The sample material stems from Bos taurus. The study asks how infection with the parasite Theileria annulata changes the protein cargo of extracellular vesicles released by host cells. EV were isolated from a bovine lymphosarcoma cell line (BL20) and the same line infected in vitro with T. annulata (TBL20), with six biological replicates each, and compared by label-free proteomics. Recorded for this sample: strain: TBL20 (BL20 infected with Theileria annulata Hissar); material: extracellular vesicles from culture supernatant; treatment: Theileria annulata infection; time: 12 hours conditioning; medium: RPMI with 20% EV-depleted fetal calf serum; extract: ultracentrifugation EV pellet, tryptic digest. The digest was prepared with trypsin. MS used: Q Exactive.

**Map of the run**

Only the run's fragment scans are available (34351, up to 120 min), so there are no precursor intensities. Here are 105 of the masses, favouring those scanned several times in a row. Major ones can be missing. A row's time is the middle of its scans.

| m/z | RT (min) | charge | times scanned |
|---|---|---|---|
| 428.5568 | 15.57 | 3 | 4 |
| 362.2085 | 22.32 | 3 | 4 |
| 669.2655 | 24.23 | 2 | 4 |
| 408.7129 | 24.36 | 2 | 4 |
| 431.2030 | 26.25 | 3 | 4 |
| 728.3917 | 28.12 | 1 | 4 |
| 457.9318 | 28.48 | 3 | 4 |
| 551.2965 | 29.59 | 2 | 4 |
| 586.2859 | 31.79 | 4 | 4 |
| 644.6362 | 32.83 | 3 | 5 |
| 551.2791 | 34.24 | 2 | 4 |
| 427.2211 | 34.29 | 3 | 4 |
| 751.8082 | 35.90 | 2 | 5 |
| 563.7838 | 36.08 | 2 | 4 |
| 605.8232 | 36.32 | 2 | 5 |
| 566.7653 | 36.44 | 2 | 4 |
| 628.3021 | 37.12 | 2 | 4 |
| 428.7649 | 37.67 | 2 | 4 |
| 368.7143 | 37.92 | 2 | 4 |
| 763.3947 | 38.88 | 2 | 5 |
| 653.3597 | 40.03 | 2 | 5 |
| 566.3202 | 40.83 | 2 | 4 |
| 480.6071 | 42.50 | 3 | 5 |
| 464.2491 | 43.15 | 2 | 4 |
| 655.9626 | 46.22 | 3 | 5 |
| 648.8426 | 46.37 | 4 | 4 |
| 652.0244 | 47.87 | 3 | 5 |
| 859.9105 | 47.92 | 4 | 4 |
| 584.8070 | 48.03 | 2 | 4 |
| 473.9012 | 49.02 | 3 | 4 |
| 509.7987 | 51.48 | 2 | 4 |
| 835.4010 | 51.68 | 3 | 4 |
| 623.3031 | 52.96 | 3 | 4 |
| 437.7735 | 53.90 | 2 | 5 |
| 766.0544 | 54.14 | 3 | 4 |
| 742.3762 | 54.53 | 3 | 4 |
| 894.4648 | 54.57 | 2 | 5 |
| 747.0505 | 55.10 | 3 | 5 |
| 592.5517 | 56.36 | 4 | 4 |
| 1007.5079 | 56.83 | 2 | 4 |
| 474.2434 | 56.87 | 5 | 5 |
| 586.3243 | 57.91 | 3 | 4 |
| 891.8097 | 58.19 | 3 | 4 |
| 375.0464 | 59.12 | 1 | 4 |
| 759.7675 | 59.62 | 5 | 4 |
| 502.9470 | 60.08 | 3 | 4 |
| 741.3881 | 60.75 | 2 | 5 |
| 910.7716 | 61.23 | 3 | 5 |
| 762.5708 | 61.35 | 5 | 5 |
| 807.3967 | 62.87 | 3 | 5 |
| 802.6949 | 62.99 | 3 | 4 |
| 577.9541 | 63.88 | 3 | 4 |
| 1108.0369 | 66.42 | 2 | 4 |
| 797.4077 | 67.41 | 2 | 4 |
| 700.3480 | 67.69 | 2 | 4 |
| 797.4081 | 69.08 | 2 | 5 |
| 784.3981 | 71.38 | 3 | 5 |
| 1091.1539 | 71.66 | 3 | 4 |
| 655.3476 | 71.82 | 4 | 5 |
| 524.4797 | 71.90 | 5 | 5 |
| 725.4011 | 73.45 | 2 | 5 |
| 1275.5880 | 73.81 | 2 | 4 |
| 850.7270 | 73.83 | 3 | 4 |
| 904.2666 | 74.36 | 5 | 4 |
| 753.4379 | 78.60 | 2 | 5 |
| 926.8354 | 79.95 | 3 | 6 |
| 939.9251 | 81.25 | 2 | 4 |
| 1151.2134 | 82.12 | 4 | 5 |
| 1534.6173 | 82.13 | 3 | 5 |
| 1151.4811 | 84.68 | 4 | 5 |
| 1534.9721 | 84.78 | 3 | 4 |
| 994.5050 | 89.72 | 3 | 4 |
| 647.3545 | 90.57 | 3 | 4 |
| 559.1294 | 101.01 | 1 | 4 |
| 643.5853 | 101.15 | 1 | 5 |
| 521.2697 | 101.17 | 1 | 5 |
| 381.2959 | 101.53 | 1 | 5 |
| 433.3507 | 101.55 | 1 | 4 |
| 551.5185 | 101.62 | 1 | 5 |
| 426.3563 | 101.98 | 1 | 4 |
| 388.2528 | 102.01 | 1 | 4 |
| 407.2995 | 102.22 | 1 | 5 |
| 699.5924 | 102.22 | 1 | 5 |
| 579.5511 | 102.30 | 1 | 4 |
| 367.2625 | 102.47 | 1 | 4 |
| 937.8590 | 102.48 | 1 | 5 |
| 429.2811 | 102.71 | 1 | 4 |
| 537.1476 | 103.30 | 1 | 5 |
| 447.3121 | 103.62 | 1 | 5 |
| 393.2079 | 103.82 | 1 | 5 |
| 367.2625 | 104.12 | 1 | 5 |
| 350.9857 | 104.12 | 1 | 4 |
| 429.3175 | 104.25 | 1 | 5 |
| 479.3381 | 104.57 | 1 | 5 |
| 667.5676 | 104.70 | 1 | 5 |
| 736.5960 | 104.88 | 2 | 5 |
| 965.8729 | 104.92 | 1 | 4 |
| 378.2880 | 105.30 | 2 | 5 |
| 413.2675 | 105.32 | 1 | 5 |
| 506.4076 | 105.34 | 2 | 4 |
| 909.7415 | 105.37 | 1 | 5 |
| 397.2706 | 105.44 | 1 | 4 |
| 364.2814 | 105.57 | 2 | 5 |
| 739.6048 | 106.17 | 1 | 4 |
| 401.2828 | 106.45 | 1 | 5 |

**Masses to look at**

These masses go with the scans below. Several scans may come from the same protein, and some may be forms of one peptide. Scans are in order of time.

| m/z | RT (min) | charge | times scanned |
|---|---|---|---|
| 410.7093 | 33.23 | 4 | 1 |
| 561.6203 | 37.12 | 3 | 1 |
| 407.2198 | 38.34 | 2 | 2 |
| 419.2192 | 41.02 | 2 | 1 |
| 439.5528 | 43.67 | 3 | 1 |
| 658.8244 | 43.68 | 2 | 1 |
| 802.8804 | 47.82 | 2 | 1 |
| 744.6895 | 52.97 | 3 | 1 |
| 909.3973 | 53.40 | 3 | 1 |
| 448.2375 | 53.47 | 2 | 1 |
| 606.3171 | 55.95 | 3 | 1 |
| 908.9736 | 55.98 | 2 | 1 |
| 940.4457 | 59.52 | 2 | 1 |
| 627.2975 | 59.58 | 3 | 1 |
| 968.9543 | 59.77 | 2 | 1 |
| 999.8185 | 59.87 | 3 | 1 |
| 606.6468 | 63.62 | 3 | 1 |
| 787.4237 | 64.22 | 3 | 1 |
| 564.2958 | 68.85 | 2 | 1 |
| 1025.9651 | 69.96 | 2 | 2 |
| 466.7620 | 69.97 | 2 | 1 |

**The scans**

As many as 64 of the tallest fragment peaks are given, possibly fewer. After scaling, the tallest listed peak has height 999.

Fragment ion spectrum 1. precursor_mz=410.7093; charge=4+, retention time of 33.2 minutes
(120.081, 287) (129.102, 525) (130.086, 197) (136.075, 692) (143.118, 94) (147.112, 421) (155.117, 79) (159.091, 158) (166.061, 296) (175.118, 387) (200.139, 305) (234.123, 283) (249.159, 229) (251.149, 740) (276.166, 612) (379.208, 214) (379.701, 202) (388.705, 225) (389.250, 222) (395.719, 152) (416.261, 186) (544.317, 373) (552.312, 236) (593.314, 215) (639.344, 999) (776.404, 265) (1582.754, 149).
Matched peaks: 175.12 y1+ +R; 276.17 y2+ +T; 389.25 y3+ +L; 552.31 y4+ +Y; 639.34 y5+ +S; 776.40 y6+ +H; 388.71 y6++; 251.15 b2+ +IH; 379.21 b3+ +Q; 379.70 y6-H2O++; 136.08 Imm-Y
Leading candidate: IHQENELHSYLTR
How sure: 99%
Protein: E3 ubiquitin-protein ligase CHIP (STUB1, E1B7G3)

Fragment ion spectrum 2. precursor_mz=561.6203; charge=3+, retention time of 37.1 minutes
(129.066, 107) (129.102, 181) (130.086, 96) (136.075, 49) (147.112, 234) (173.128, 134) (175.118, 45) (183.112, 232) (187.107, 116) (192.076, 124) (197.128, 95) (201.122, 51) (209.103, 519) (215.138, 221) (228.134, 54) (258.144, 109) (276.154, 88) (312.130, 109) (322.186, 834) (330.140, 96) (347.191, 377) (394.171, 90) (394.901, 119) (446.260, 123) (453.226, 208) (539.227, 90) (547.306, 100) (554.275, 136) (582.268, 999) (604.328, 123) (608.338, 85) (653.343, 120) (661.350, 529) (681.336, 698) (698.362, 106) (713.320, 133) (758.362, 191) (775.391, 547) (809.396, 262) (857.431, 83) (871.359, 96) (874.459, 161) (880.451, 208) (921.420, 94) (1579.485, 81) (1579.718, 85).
Matched peaks: 147.11 y1+ +K; 276.15 y2+ +E; 347.19 y3+ +A; 446.26 y4+ +V; 547.31 y5+ +T; 604.33 y6+ +G; 661.35 y7+ +G; 775.39 y8+ +N; 874.46 y9+ +V; 209.10 b2+ +AH; 322.19 b3+ +L; 453.23 b4+ +M; 582.27 b5+ +E; 681.34 b6+ +V; 809.40 b7+ +Q; 129.10 y1-H2O+; 130.09 y1-NH3+; 258.14 y2-H2O+; 758.36 y8-NH3+; 857.43 y9-NH3+; 554.28 a5+; 653.34 a6+; 173.13 TV-CO internal; 183.11 TV-H2O internal; 201.12 TV internal; 228.13 VQ internal; 330.14 NGGT internal
Leading candidate: AHLMEVQVNGGTVAEK
How sure: 99%
Protein: Large ribosomal subunit protein uL3 (RPL3, P39872)

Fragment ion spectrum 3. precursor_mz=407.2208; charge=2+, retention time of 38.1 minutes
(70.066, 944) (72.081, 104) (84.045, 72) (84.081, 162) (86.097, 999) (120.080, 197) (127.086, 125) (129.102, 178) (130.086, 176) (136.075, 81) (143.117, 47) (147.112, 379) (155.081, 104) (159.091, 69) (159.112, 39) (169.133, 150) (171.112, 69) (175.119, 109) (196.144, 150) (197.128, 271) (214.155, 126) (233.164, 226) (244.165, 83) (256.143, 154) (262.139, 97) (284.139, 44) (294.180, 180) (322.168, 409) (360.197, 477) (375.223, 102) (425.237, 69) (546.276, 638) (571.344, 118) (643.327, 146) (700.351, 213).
Matched peaks: 175.12 y1+ +R; 360.20 y3+ +GQ; 546.28 y4+ +W; 643.33 y5+ +P; 322.17 y5++; 700.35 y6+ +G; 171.11 b2+ +LG; 143.12 a2+; 127.09 GP-CO internal; 155.08 GP internal; 256.14 PW-CO internal; 284.14 PW internal; 70.07 Imm-P; 84.05 Imm-Q-NH3; 86.10 Imm-L/I; 159.09 Imm-W
Leading candidate: LGPWGQR
How sure: 98%
Protein: Serpin family D member 1 (SERPIND1, F6R4P6)

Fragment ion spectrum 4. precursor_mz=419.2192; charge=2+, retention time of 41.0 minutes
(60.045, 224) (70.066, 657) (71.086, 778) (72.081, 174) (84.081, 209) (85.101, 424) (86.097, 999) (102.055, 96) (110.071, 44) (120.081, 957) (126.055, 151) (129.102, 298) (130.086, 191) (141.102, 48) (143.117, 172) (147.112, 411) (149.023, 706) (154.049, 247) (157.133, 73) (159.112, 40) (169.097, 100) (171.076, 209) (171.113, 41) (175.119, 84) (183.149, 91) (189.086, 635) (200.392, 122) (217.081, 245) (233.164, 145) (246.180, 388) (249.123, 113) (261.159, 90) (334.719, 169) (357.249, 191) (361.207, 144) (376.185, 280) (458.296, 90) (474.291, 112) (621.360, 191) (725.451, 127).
Matched peaks: 147.11 y1+ +K; 246.18 y2+ +V; 361.21 y3+ +D; 474.29 y4+ +L; 621.36 y5+ +F; 217.08 b2+ +SE; 129.10 y1-H2O+; 130.09 y1-NH3+; 60.05 a1+; 189.09 a2+; 233.16 FL-CO internal; 261.16 FL internal; 376.19 FLD internal; 72.08 Imm-V; 84.08 Imm-K-NH3; 86.10 Imm-L/I; 102.06 Imm-E; 120.08 Imm-F
Leading candidate: SEFLDVK
How sure: 99%
Protein: Signal peptide peptidase like 2A (SPPL2A, A0A3Q1M238)

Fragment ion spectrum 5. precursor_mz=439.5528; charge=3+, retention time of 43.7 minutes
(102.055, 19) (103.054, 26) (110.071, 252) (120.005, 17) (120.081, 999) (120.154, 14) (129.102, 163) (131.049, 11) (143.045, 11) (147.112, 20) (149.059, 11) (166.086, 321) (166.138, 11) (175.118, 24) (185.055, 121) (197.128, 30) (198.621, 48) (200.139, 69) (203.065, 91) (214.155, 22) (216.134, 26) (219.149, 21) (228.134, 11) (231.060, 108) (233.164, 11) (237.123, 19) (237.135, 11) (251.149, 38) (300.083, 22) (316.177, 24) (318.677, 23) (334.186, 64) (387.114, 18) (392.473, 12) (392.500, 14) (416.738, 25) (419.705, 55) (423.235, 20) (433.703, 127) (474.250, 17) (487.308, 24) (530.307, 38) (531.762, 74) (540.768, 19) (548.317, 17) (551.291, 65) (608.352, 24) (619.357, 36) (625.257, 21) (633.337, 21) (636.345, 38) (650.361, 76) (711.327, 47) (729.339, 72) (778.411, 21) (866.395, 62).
Matched peaks: 166.09 y1+ +F; 237.12 y2+ +A; 231.06 b2+ +DD; 729.34 b7+; 866.40 b8+ +H; 433.70 b8++; 540.77 b10++ +LT; 300.08 b3-H2O+; 387.11 b4-H2O+; 711.33 b7-H2O+; 531.76 b10-H2O++; 203.07 a2+; 197.13 PV internal; 216.13 SK internal; 237.14 VH internal; 251.15 HL internal; 334.19 PVH internal; 423.24 HLTA internal; 548.32 PVHLT internal; 619.36 PVHLTA internal; 110.07 Imm-H; 120.08 Imm-F
Leading candidate: DDSSKPVHLTAF
How sure: 75%
Protein: Large ribosomal subunit protein uL3 (RPL3, P39872), if the peptide is right

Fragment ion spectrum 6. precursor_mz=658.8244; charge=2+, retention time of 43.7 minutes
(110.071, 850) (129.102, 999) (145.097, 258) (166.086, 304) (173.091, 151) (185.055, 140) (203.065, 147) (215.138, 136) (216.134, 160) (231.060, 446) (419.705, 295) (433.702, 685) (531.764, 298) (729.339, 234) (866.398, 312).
Matched peaks: 166.09 y1+ +F; 231.06 b2+ +DD; 729.34 b7+; 866.40 b8+ +H; 433.70 b8++; 531.76 b10-H2O++; 203.07 a2+; 145.10 TA-CO internal; 173.09 TA internal; 215.14 LT internal; 216.13 SK internal; 110.07 Imm-H
Leading candidate: DDSSKPVHLTAF
How sure: 80%
Protein: Large ribosomal subunit protein uL3 (RPL3, P39872), if the peptide is right

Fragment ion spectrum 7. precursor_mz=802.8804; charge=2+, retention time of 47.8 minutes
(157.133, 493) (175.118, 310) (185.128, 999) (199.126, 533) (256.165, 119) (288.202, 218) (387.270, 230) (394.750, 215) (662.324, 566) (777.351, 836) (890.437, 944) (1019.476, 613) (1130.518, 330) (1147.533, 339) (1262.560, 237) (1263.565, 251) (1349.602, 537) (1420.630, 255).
Matched peaks: 175.12 y1+ +R; 288.20 y2+ +L; 387.27 y3+ +V; 662.32 y5+ +C[Carbamidomethyl]D; 777.35 y6+ +D; 890.44 y7+ +L; 1019.48 y8+ +E; 1147.53 y9+ +Q; 1262.56 y10+ +D; 1349.60 y11+ +S; 1420.63 y12+ +A; 185.13 b2+ +LA; 256.17 b3+ +A; 1130.52 y9-NH3+; 157.13 a2+; 1263.57 y10+ 13C
Leading candidate: LAASDQELDC[Carbamidomethyl]DVLR
How sure: 99%
Protein: Serpin family D member 1 (SERPIND1, F6R4P6)

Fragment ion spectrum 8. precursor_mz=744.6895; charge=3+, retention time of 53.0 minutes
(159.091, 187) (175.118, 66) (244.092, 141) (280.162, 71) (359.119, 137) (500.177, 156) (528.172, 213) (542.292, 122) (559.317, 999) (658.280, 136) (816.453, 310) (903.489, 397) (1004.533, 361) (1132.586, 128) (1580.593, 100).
Matched peaks: 175.12 y1+ +R; 559.32 y5+; 280.16 y5++; 816.45 y8+ +ASV; 903.49 y9+ +S; 1004.53 y10+ +T; 1132.59 y11+ +Q; 244.09 b2+ +QD; 359.12 b3+ +D; 658.28 b5+ +WL; 542.29 y5-NH3+; 528.17 b4-NH3+; 159.09 Imm-W
Leading candidate: QDDWLDQQAQTSASVPTSVR
How sure: 90%
Protein: Sex hormone-binding globulin (SHBG, F6PWN7)

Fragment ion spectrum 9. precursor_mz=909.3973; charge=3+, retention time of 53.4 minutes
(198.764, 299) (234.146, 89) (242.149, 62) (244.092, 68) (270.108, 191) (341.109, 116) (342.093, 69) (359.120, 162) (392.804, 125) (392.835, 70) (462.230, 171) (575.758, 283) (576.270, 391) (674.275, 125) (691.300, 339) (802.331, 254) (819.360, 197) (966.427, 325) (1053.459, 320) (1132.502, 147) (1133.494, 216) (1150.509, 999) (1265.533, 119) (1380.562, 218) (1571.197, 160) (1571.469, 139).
Matched peaks: 234.15 y2+ +SK; 462.23 y5+ +GGN; 576.27 y6+ +N; 691.30 y7+ +D; 819.36 y8+ +Q; 966.43 y9+ +F; 1053.46 y10+ +S; 1150.51 y11+ +P; 575.76 y11++; 1265.53 y12+ +D; 1380.56 y13+ +D; 674.28 y7-NH3+; 1132.50 y11-H2O+; 1133.49 y11-NH3+; 270.11 b3-H2O+; 802.33 b8-H2O+; 242.15 LQ internal; 244.09 EN internal; 359.12 QDD internal
Leading candidate: GTEFAENADVALQDDPSFQDNGGNSK
How sure: 90%
Protein: Glycophorin C (GYPC, Q6XFR7)

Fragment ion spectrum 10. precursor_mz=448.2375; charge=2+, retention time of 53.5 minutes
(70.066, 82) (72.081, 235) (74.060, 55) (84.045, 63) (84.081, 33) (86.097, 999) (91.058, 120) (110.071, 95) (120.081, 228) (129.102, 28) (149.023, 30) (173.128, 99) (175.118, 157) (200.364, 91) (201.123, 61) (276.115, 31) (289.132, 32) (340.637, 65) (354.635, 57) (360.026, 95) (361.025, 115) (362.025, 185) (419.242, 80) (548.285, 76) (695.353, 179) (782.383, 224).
Matched peaks: 175.12 y1+ +R; 419.24 y3+ +LM; 548.29 y4+ +E; 695.35 y5+ +F; 782.38 y6+ +S; 201.12 b2+ +IS; 289.13 y2-NH3+; 173.13 a2+; 84.05 Imm-E-H2O; 86.10 Imm-L/I; 120.08 Imm-F
Leading candidate: ISFELMR
How sure: 99%
Protein: E3 ubiquitin-protein ligase CHIP (STUB1, E1B7G3)

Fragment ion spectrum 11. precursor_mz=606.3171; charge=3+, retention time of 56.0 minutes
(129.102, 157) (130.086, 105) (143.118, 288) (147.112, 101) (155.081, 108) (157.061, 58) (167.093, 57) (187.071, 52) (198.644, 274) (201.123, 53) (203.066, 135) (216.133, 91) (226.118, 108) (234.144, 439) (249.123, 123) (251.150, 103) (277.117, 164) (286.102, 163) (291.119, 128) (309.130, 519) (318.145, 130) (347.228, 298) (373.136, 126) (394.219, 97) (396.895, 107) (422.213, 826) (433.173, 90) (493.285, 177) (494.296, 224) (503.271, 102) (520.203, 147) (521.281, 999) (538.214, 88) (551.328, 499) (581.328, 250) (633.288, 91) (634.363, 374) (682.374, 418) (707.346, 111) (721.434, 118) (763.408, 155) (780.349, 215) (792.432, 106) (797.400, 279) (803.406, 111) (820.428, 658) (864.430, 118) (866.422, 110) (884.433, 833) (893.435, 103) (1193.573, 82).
Matched peaks: 147.11 y1+ +K; 234.14 y2+ +S; 347.23 y3+ +L; 494.30 y4+ +F; 581.33 y5+ +S; 682.37 y6+ +T; 797.40 y7+ +D; 884.43 y8+ +S; 309.13 b3+ +NGH; 422.21 b4+ +L; 521.28 b5+ +V; 634.36 b6+ +I; 763.41 b7+ +E; 820.43 b8+ +G; 129.10 y1-H2O+; 130.09 y1-NH3+; 216.13 y2-H2O+; 866.42 y8-H2O+; 291.12 b3-H2O+; 503.27 b5-H2O+; 803.41 b8-NH3+; 394.22 a4+; 493.29 a5+; 792.43 a8+; 187.07 EG internal; 201.12 IS internal; 203.07 SD internal; 251.15 HL internal
Leading candidate: NGHLVIEGISDTSFLSK
How sure: 99%
Protein: DQA protein (DQA, Q95109)

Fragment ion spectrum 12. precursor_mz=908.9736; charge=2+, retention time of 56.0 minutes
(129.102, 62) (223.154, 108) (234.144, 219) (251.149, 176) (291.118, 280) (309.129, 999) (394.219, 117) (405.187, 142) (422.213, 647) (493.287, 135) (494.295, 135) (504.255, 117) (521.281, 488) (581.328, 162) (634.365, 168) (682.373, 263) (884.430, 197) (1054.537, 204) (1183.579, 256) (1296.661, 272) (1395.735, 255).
Same neutral mass as scan 11, in a different charge state and at about the same time. Shared peaks include that scan's b4+, b5+, b6+, y2+, y4+, y5+, y6+ and y8+.
Matched peaks: 234.14 y2+ +SK; 494.30 y4+ +FL; 581.33 y5+ +S; 682.37 y6+ +T; 884.43 y8+ +SD; 1054.54 y10+ +GI; 1183.58 y11+ +E; 1296.66 y12+ +I; 1395.74 y13+ +V; 309.13 b3+ +NGH; 422.21 b4+ +L; 521.28 b5+ +V; 634.37 b6+ +I; 129.10 y1-H2O+; 291.12 b3-H2O+; 405.19 b4-NH3+; 504.26 b5-NH3+; 394.22 a4+; 493.29 a5+; 223.15 HL-CO internal; 251.15 HL internal
Leading candidate: NGHLVIEGISDTSFLSK
How sure: 99%
Protein: DQA protein (DQA, Q95109)

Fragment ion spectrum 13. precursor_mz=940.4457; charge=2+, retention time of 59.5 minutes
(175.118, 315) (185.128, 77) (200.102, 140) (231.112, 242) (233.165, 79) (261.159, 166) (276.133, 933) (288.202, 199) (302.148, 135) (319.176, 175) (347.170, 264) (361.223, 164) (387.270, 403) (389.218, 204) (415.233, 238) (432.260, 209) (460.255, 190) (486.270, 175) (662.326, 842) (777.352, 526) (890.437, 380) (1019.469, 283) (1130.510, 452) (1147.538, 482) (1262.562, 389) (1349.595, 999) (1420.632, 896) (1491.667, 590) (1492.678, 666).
Compared with scan 7, the neutral mass is about 275.13 Da heavier. The peaks in common include scan 7's y5+, y6+, y7+, y8+, y9+, y10+, y11+ and y12+. Shifted by that mass: scan 7's b2+ to 460.26 (b5+ here).
Matched peaks: 175.12 y1+ +R; 288.20 y2+ +L; 387.27 y3+ +V; 662.33 y5+ +C[Carbamidomethyl]D; 777.35 y6+ +D; 890.44 y7+ +L; 1019.47 y8+ +E; 1147.54 y9+ +Q; 1262.56 y10+ +D; 1349.60 y11+ +S; 1420.63 y12+ +A; 1491.67 y13+ +A; 276.13 b3+ +GAF; 389.22 b4+ +L; 460.26 b5+ +A; 1130.51 y9-NH3+; 361.22 a4+; 432.26 a5+; 185.13 LA internal; 233.17 FL-CO internal; 261.16 FL internal; 1492.68 y13+ 13C
Leading candidate: GAFLAASDQELDC[Carbamidomethyl]DVLR
How sure: 99%
Protein: Serpin family D member 1 (SERPIND1, F6R4P6)

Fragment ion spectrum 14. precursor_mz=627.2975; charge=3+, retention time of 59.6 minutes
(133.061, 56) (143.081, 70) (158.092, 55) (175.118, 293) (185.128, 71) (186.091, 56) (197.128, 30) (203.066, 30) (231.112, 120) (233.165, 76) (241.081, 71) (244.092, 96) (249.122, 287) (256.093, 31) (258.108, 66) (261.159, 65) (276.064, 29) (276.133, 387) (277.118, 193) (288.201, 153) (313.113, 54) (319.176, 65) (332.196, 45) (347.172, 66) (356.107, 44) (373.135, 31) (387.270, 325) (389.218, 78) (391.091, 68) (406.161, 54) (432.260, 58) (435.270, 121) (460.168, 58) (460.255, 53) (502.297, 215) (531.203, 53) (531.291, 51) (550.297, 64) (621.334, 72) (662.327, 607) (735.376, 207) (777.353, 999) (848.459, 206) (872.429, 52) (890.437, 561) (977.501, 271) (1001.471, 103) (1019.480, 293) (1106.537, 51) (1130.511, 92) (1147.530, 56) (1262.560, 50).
Same neutral mass as scan 13, at another charge and at about the same time. Shared peaks include scan 13's y2+, y3+, y5+, y6+, y7+, y8+, y9+ and y10+.
Matched peaks: 175.12 y1+ +R; 288.20 y2+ +L; 387.27 y3+ +V; 502.30 y4+ +D; 662.33 y5+ +C[Carbamidomethyl]; 777.35 y6+ +D; 890.44 y7+ +L; 1019.48 y8+ +E; 1147.53 y9+ +Q; 1262.56 y10+ +D; 276.13 b3+ +GAF; 389.22 b4+ +L; 460.26 b5+ +A; 531.29 b6+ +A; 158.09 y1-NH3+; 872.43 y7-H2O+; 1001.47 y8-H2O+; 1130.51 y9-NH3+; 432.26 a5+; 143.08 AA internal; 185.13 LA internal; 203.07 SD internal; 233.17 FL-CO internal; 244.09 DQ internal; 258.11 QE internal; 261.16 FL internal; 276.06 DC[Carbamidomethyl] internal; 332.20 AFL internal; 373.14 DQE internal; 391.09 DC[Carbamidomethyl]D internal; 460.17 SDQE internal
Leading candidate: GAFLAASDQELDC[Carbamidomethyl]DVLR
How sure: 99%
Protein: Serpin family D member 1 (SERPIND1, F6R4P6)
Likely co-fragmented peptide: FEELNADLFR, 2+, precursor 627.31. Ions: 277.12 b2+; 406.16 b3+; 435.27 y3+; 550.30 y4+; 621.33 y5+; 735.38 y6+; 848.46 y7+; 977.50 y8+; 1106.54 y9+

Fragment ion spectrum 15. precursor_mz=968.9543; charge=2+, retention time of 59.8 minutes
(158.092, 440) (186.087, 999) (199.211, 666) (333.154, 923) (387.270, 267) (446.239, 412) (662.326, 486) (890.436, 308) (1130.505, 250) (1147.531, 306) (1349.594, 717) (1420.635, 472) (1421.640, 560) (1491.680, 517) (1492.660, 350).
Against scan 13, this peptide measures about 57.02 Da heavier. Shared peaks include scan 13's y3+, y5+, y7+, y9+, y11+, y12+ and y13+. Shifted by that mass: that scan's b3+ to 333.15, b4+ to 446.24.
Matched peaks: 387.27 y3+ +VLR; 662.33 y5+ +C[Carbamidomethyl]D; 890.44 y7+ +LD; 1147.53 y9+ +QE; 1349.59 y11+ +SD; 1420.64 y12+ +A; 1491.68 y13+ +A; 186.09 b2+ +[Carbamidomethyl]-GA; 333.15 b3+ +F; 446.24 b4+ +L; 1130.51 y9-NH3+; 158.09 a2+; 1421.64 y12+ 13C
Leading candidate: [Carbamidomethyl]-GAFLAASDQELDC[Carbamidomethyl]DVLR
How sure: 75%
Protein: Serpin family D member 1 (SERPIND1, F6R4P6), if the peptide is right

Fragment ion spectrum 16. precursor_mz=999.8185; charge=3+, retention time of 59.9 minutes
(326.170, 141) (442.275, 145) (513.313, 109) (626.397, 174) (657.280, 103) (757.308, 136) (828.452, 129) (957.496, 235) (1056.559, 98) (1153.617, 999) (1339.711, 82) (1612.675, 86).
Matched peaks: 828.45 y7+; 957.50 y8+ +E; 1153.62 b10+; 442.28 VSVR internal
Leading candidate: ELHVSVRNAFRLC[Carbamidomethyl]C[Carbamidomethyl]GPSGESHLLC[Carbamidomethyl]AK
How sure: 55%
Protein: Rho guanine nucleotide exchange factor 4 (ARHGEF4, A0ABI0NZ02), if the peptide is right

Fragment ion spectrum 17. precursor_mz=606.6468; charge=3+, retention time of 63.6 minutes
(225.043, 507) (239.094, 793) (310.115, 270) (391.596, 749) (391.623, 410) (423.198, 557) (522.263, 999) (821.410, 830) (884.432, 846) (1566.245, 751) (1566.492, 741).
Relative to scan 12, the neutral mass is about 0.99 Da heavier. The peaks in common include that scan's y8+. Moved by the same mass: scan 12's b3+ to 310.12, b4+ to 423.20, b5+ to 522.26.
Matched peaks: 884.43 y8+; 310.12 b3+ +N[Deamidated]GH; 423.20 b4+ +L; 522.26 b5+ +V; 821.41 b8+ +IEG
Leading candidate: N[Deamidated]GHLVIEGISDTSFLSK
How sure: 85%
Protein: DQA protein (DQA, Q95109)

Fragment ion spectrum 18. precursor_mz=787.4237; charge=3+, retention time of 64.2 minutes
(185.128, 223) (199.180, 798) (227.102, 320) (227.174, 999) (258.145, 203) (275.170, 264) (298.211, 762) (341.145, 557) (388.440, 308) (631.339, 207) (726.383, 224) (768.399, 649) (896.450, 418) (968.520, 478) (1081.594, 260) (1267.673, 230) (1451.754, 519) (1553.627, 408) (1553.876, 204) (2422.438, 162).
Matched peaks: 275.17 y2+ +QK; 631.34 y5+ +LQD; 768.40 y6+ +H; 968.52 y8+ +SI; 1081.59 y9+ +L; 1267.67 y10+ +W; 1451.75 y12+ +PS; 726.38 y12++; 896.45 y15++ +PEN; 227.17 b2+ +LL; 298.21 b3+ +A; 258.15 y2-NH3+; 199.18 a2+; 185.13 LA internal; 227.10 PE internal; 341.15 PEN internal
Leading candidate: LLALGTPENPSWLSIHLQDQK
How sure: 99%
Protein: Sex hormone-binding globulin (SHBG, F6PWN7)

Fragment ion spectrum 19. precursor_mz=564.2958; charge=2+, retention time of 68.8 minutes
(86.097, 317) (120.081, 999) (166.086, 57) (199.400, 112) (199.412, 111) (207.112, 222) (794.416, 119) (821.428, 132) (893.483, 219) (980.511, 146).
Matched peaks: 166.09 y1+ +F; 794.42 y6+; 893.48 y7+ +V; 980.51 y8+ +S; 207.11 a2+; 86.10 Imm-L/I; 120.08 Imm-F
Leading candidate: FSVDRPFLF
How sure: 99%
Protein: Serpin family D member 1 (SERPIND1, F6R4P6)

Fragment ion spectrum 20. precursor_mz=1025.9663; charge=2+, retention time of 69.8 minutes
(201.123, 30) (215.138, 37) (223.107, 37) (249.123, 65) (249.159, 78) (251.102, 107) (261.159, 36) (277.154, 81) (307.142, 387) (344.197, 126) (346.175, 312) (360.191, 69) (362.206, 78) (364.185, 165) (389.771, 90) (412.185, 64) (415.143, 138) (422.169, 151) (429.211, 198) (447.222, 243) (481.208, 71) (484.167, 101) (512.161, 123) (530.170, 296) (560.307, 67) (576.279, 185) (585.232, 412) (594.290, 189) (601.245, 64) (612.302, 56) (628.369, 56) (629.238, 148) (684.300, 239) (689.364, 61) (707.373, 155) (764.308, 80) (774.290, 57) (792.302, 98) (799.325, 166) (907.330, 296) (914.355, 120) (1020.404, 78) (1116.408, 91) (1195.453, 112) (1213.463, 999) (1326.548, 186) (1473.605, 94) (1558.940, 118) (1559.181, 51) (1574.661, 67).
Matched peaks: 307.14 y2+ +C[Carbamidomethyl]K; 422.17 y3+ +D; 585.23 y4+ +Y; 684.30 y5+ +V; 799.33 y6+ +D; 914.36 y7+ +D; 1116.41 y9+ +SD; 1213.46 y10+ +P; 1326.55 y11+ +L; 1473.61 y12+ +F; 1574.66 y13+ +T; 201.12 b2+ +IS; 364.19 b3+ +Y; 1195.45 y10-H2O+; 346.18 b3-H2O+; 560.31 b5-H2O+; 707.37 b6-H2O+; 215.14 LT internal; 223.11 SY-CO internal; 249.12 TF internal; 249.16 YL-CO internal; 251.10 SY internal; 261.16 FL internal; 277.15 YL internal; 344.20 LTF-H2O internal; 362.21 LTF internal; 415.14 PSDD internal; 530.17 PSDDD internal; 629.24 PSDDDV internal
Leading candidate: ISYLTFLPSDDDVYDC[Carbamidomethyl]K
How sure: 99%
Protein: DQA protein (DQA, Q95109)

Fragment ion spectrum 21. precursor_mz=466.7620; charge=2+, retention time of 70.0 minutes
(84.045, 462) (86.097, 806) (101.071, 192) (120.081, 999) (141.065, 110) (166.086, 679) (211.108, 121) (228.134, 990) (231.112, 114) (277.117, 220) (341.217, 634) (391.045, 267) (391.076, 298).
Matched peaks: 166.09 y1+ +F; 228.13 b2+ +LN; 341.22 b3+ +L; 277.12 y2-NH3+; 211.11 b2-NH3+; 84.05 Imm-Q-NH3; 86.10 Imm-L/I; 101.07 Imm-Q; 120.08 Imm-F
Leading candidate: LNLLNAQF
How sure: 60%
Protein: Serpin family D member 1 (SERPIND1, F6R4P6), if the peptide is right

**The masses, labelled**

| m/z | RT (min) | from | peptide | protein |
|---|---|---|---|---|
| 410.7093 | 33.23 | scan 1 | IHQENELHSYLTR | STUB1 |
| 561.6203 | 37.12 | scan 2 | AHLMEVQVNGGTVAEK | RPL3 |
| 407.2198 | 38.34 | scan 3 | LGPWGQR | SERPIND1 |
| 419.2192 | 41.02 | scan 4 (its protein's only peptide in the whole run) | SEFLDVK | SPPL2A (rests on one peptide) |
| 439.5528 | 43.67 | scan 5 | DDSSKPVHLTAF (uncertain) | RPL3, if the peptide is right |
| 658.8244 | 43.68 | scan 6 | DDSSKPVHLTAF (uncertain) | RPL3, if the peptide is right |
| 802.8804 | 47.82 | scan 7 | LAASDQELDC[Carbamidomethyl]DVLR | SERPIND1 |
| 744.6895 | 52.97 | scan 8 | QDDWLDQQAQTSASVPTSVR | SHBG |
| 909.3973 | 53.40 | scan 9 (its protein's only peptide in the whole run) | GTEFAENADVALQDDPSFQDNGGNSK | GYPC (rests on one peptide) |
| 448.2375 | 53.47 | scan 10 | ISFELMR | STUB1 |
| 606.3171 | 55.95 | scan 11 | NGHLVIEGISDTSFLSK | DQA |
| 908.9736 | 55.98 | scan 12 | NGHLVIEGISDTSFLSK | DQA |
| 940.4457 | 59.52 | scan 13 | GAFLAASDQELDC[Carbamidomethyl]DVLR | SERPIND1 |
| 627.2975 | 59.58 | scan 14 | GAFLAASDQELDC[Carbamidomethyl]DVLR | SERPIND1 |
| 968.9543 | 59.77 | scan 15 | [Carbamidomethyl]-GAFLAASDQELDC[Carbamidomethyl]DVLR (uncertain) | SERPIND1, if the peptide is right |
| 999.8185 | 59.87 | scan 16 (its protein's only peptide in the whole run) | ELHVSVRNAFRLC[Carbamidomethyl]C[Carbamidomethyl]GPSGESHLLC[Carbamidomethyl]AK (uncertain) | ARHGEF4, if the peptide is right (rests on one peptide) |
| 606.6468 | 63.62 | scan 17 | N[Deamidated]GHLVIEGISDTSFLSK | DQA |
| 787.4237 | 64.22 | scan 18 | LLALGTPENPSWLSIHLQDQK | SHBG |
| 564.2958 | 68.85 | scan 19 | FSVDRPFLF | SERPIND1 |
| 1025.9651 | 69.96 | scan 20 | ISYLTFLPSDDDVYDC[Carbamidomethyl]K | DQA |
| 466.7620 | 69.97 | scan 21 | LNLLNAQF (uncertain) | SERPIND1, if the peptide is right |

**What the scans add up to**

- Scans 1 and 10: 2 peptides of E3 ubiquitin-protein ligase CHIP (STUB1, E1B7G3). These scans cover residues 444-456 and 524-530 of its 592 residues.
- Scans 3, 7, 13, 14 and 19: 4 peptides of Serpin family D member 1 (SERPIND1, F6R4P6). These scans cover residues 91-97, 397-413 and 536-544 of its 566 residues. Scans 15 and 21 may belong here too.
- Scans 8 and 18: 2 peptides of Sex hormone-binding globulin (SHBG, F6PWN7). These scans cover residues 219-238 and 288-308 of its 425 residues.
- Scans 11, 12, 17 and 20: 2 peptides of DQA protein (DQA, Q95109). These scans cover residues 150-166 and 174-190 of its 255 residues.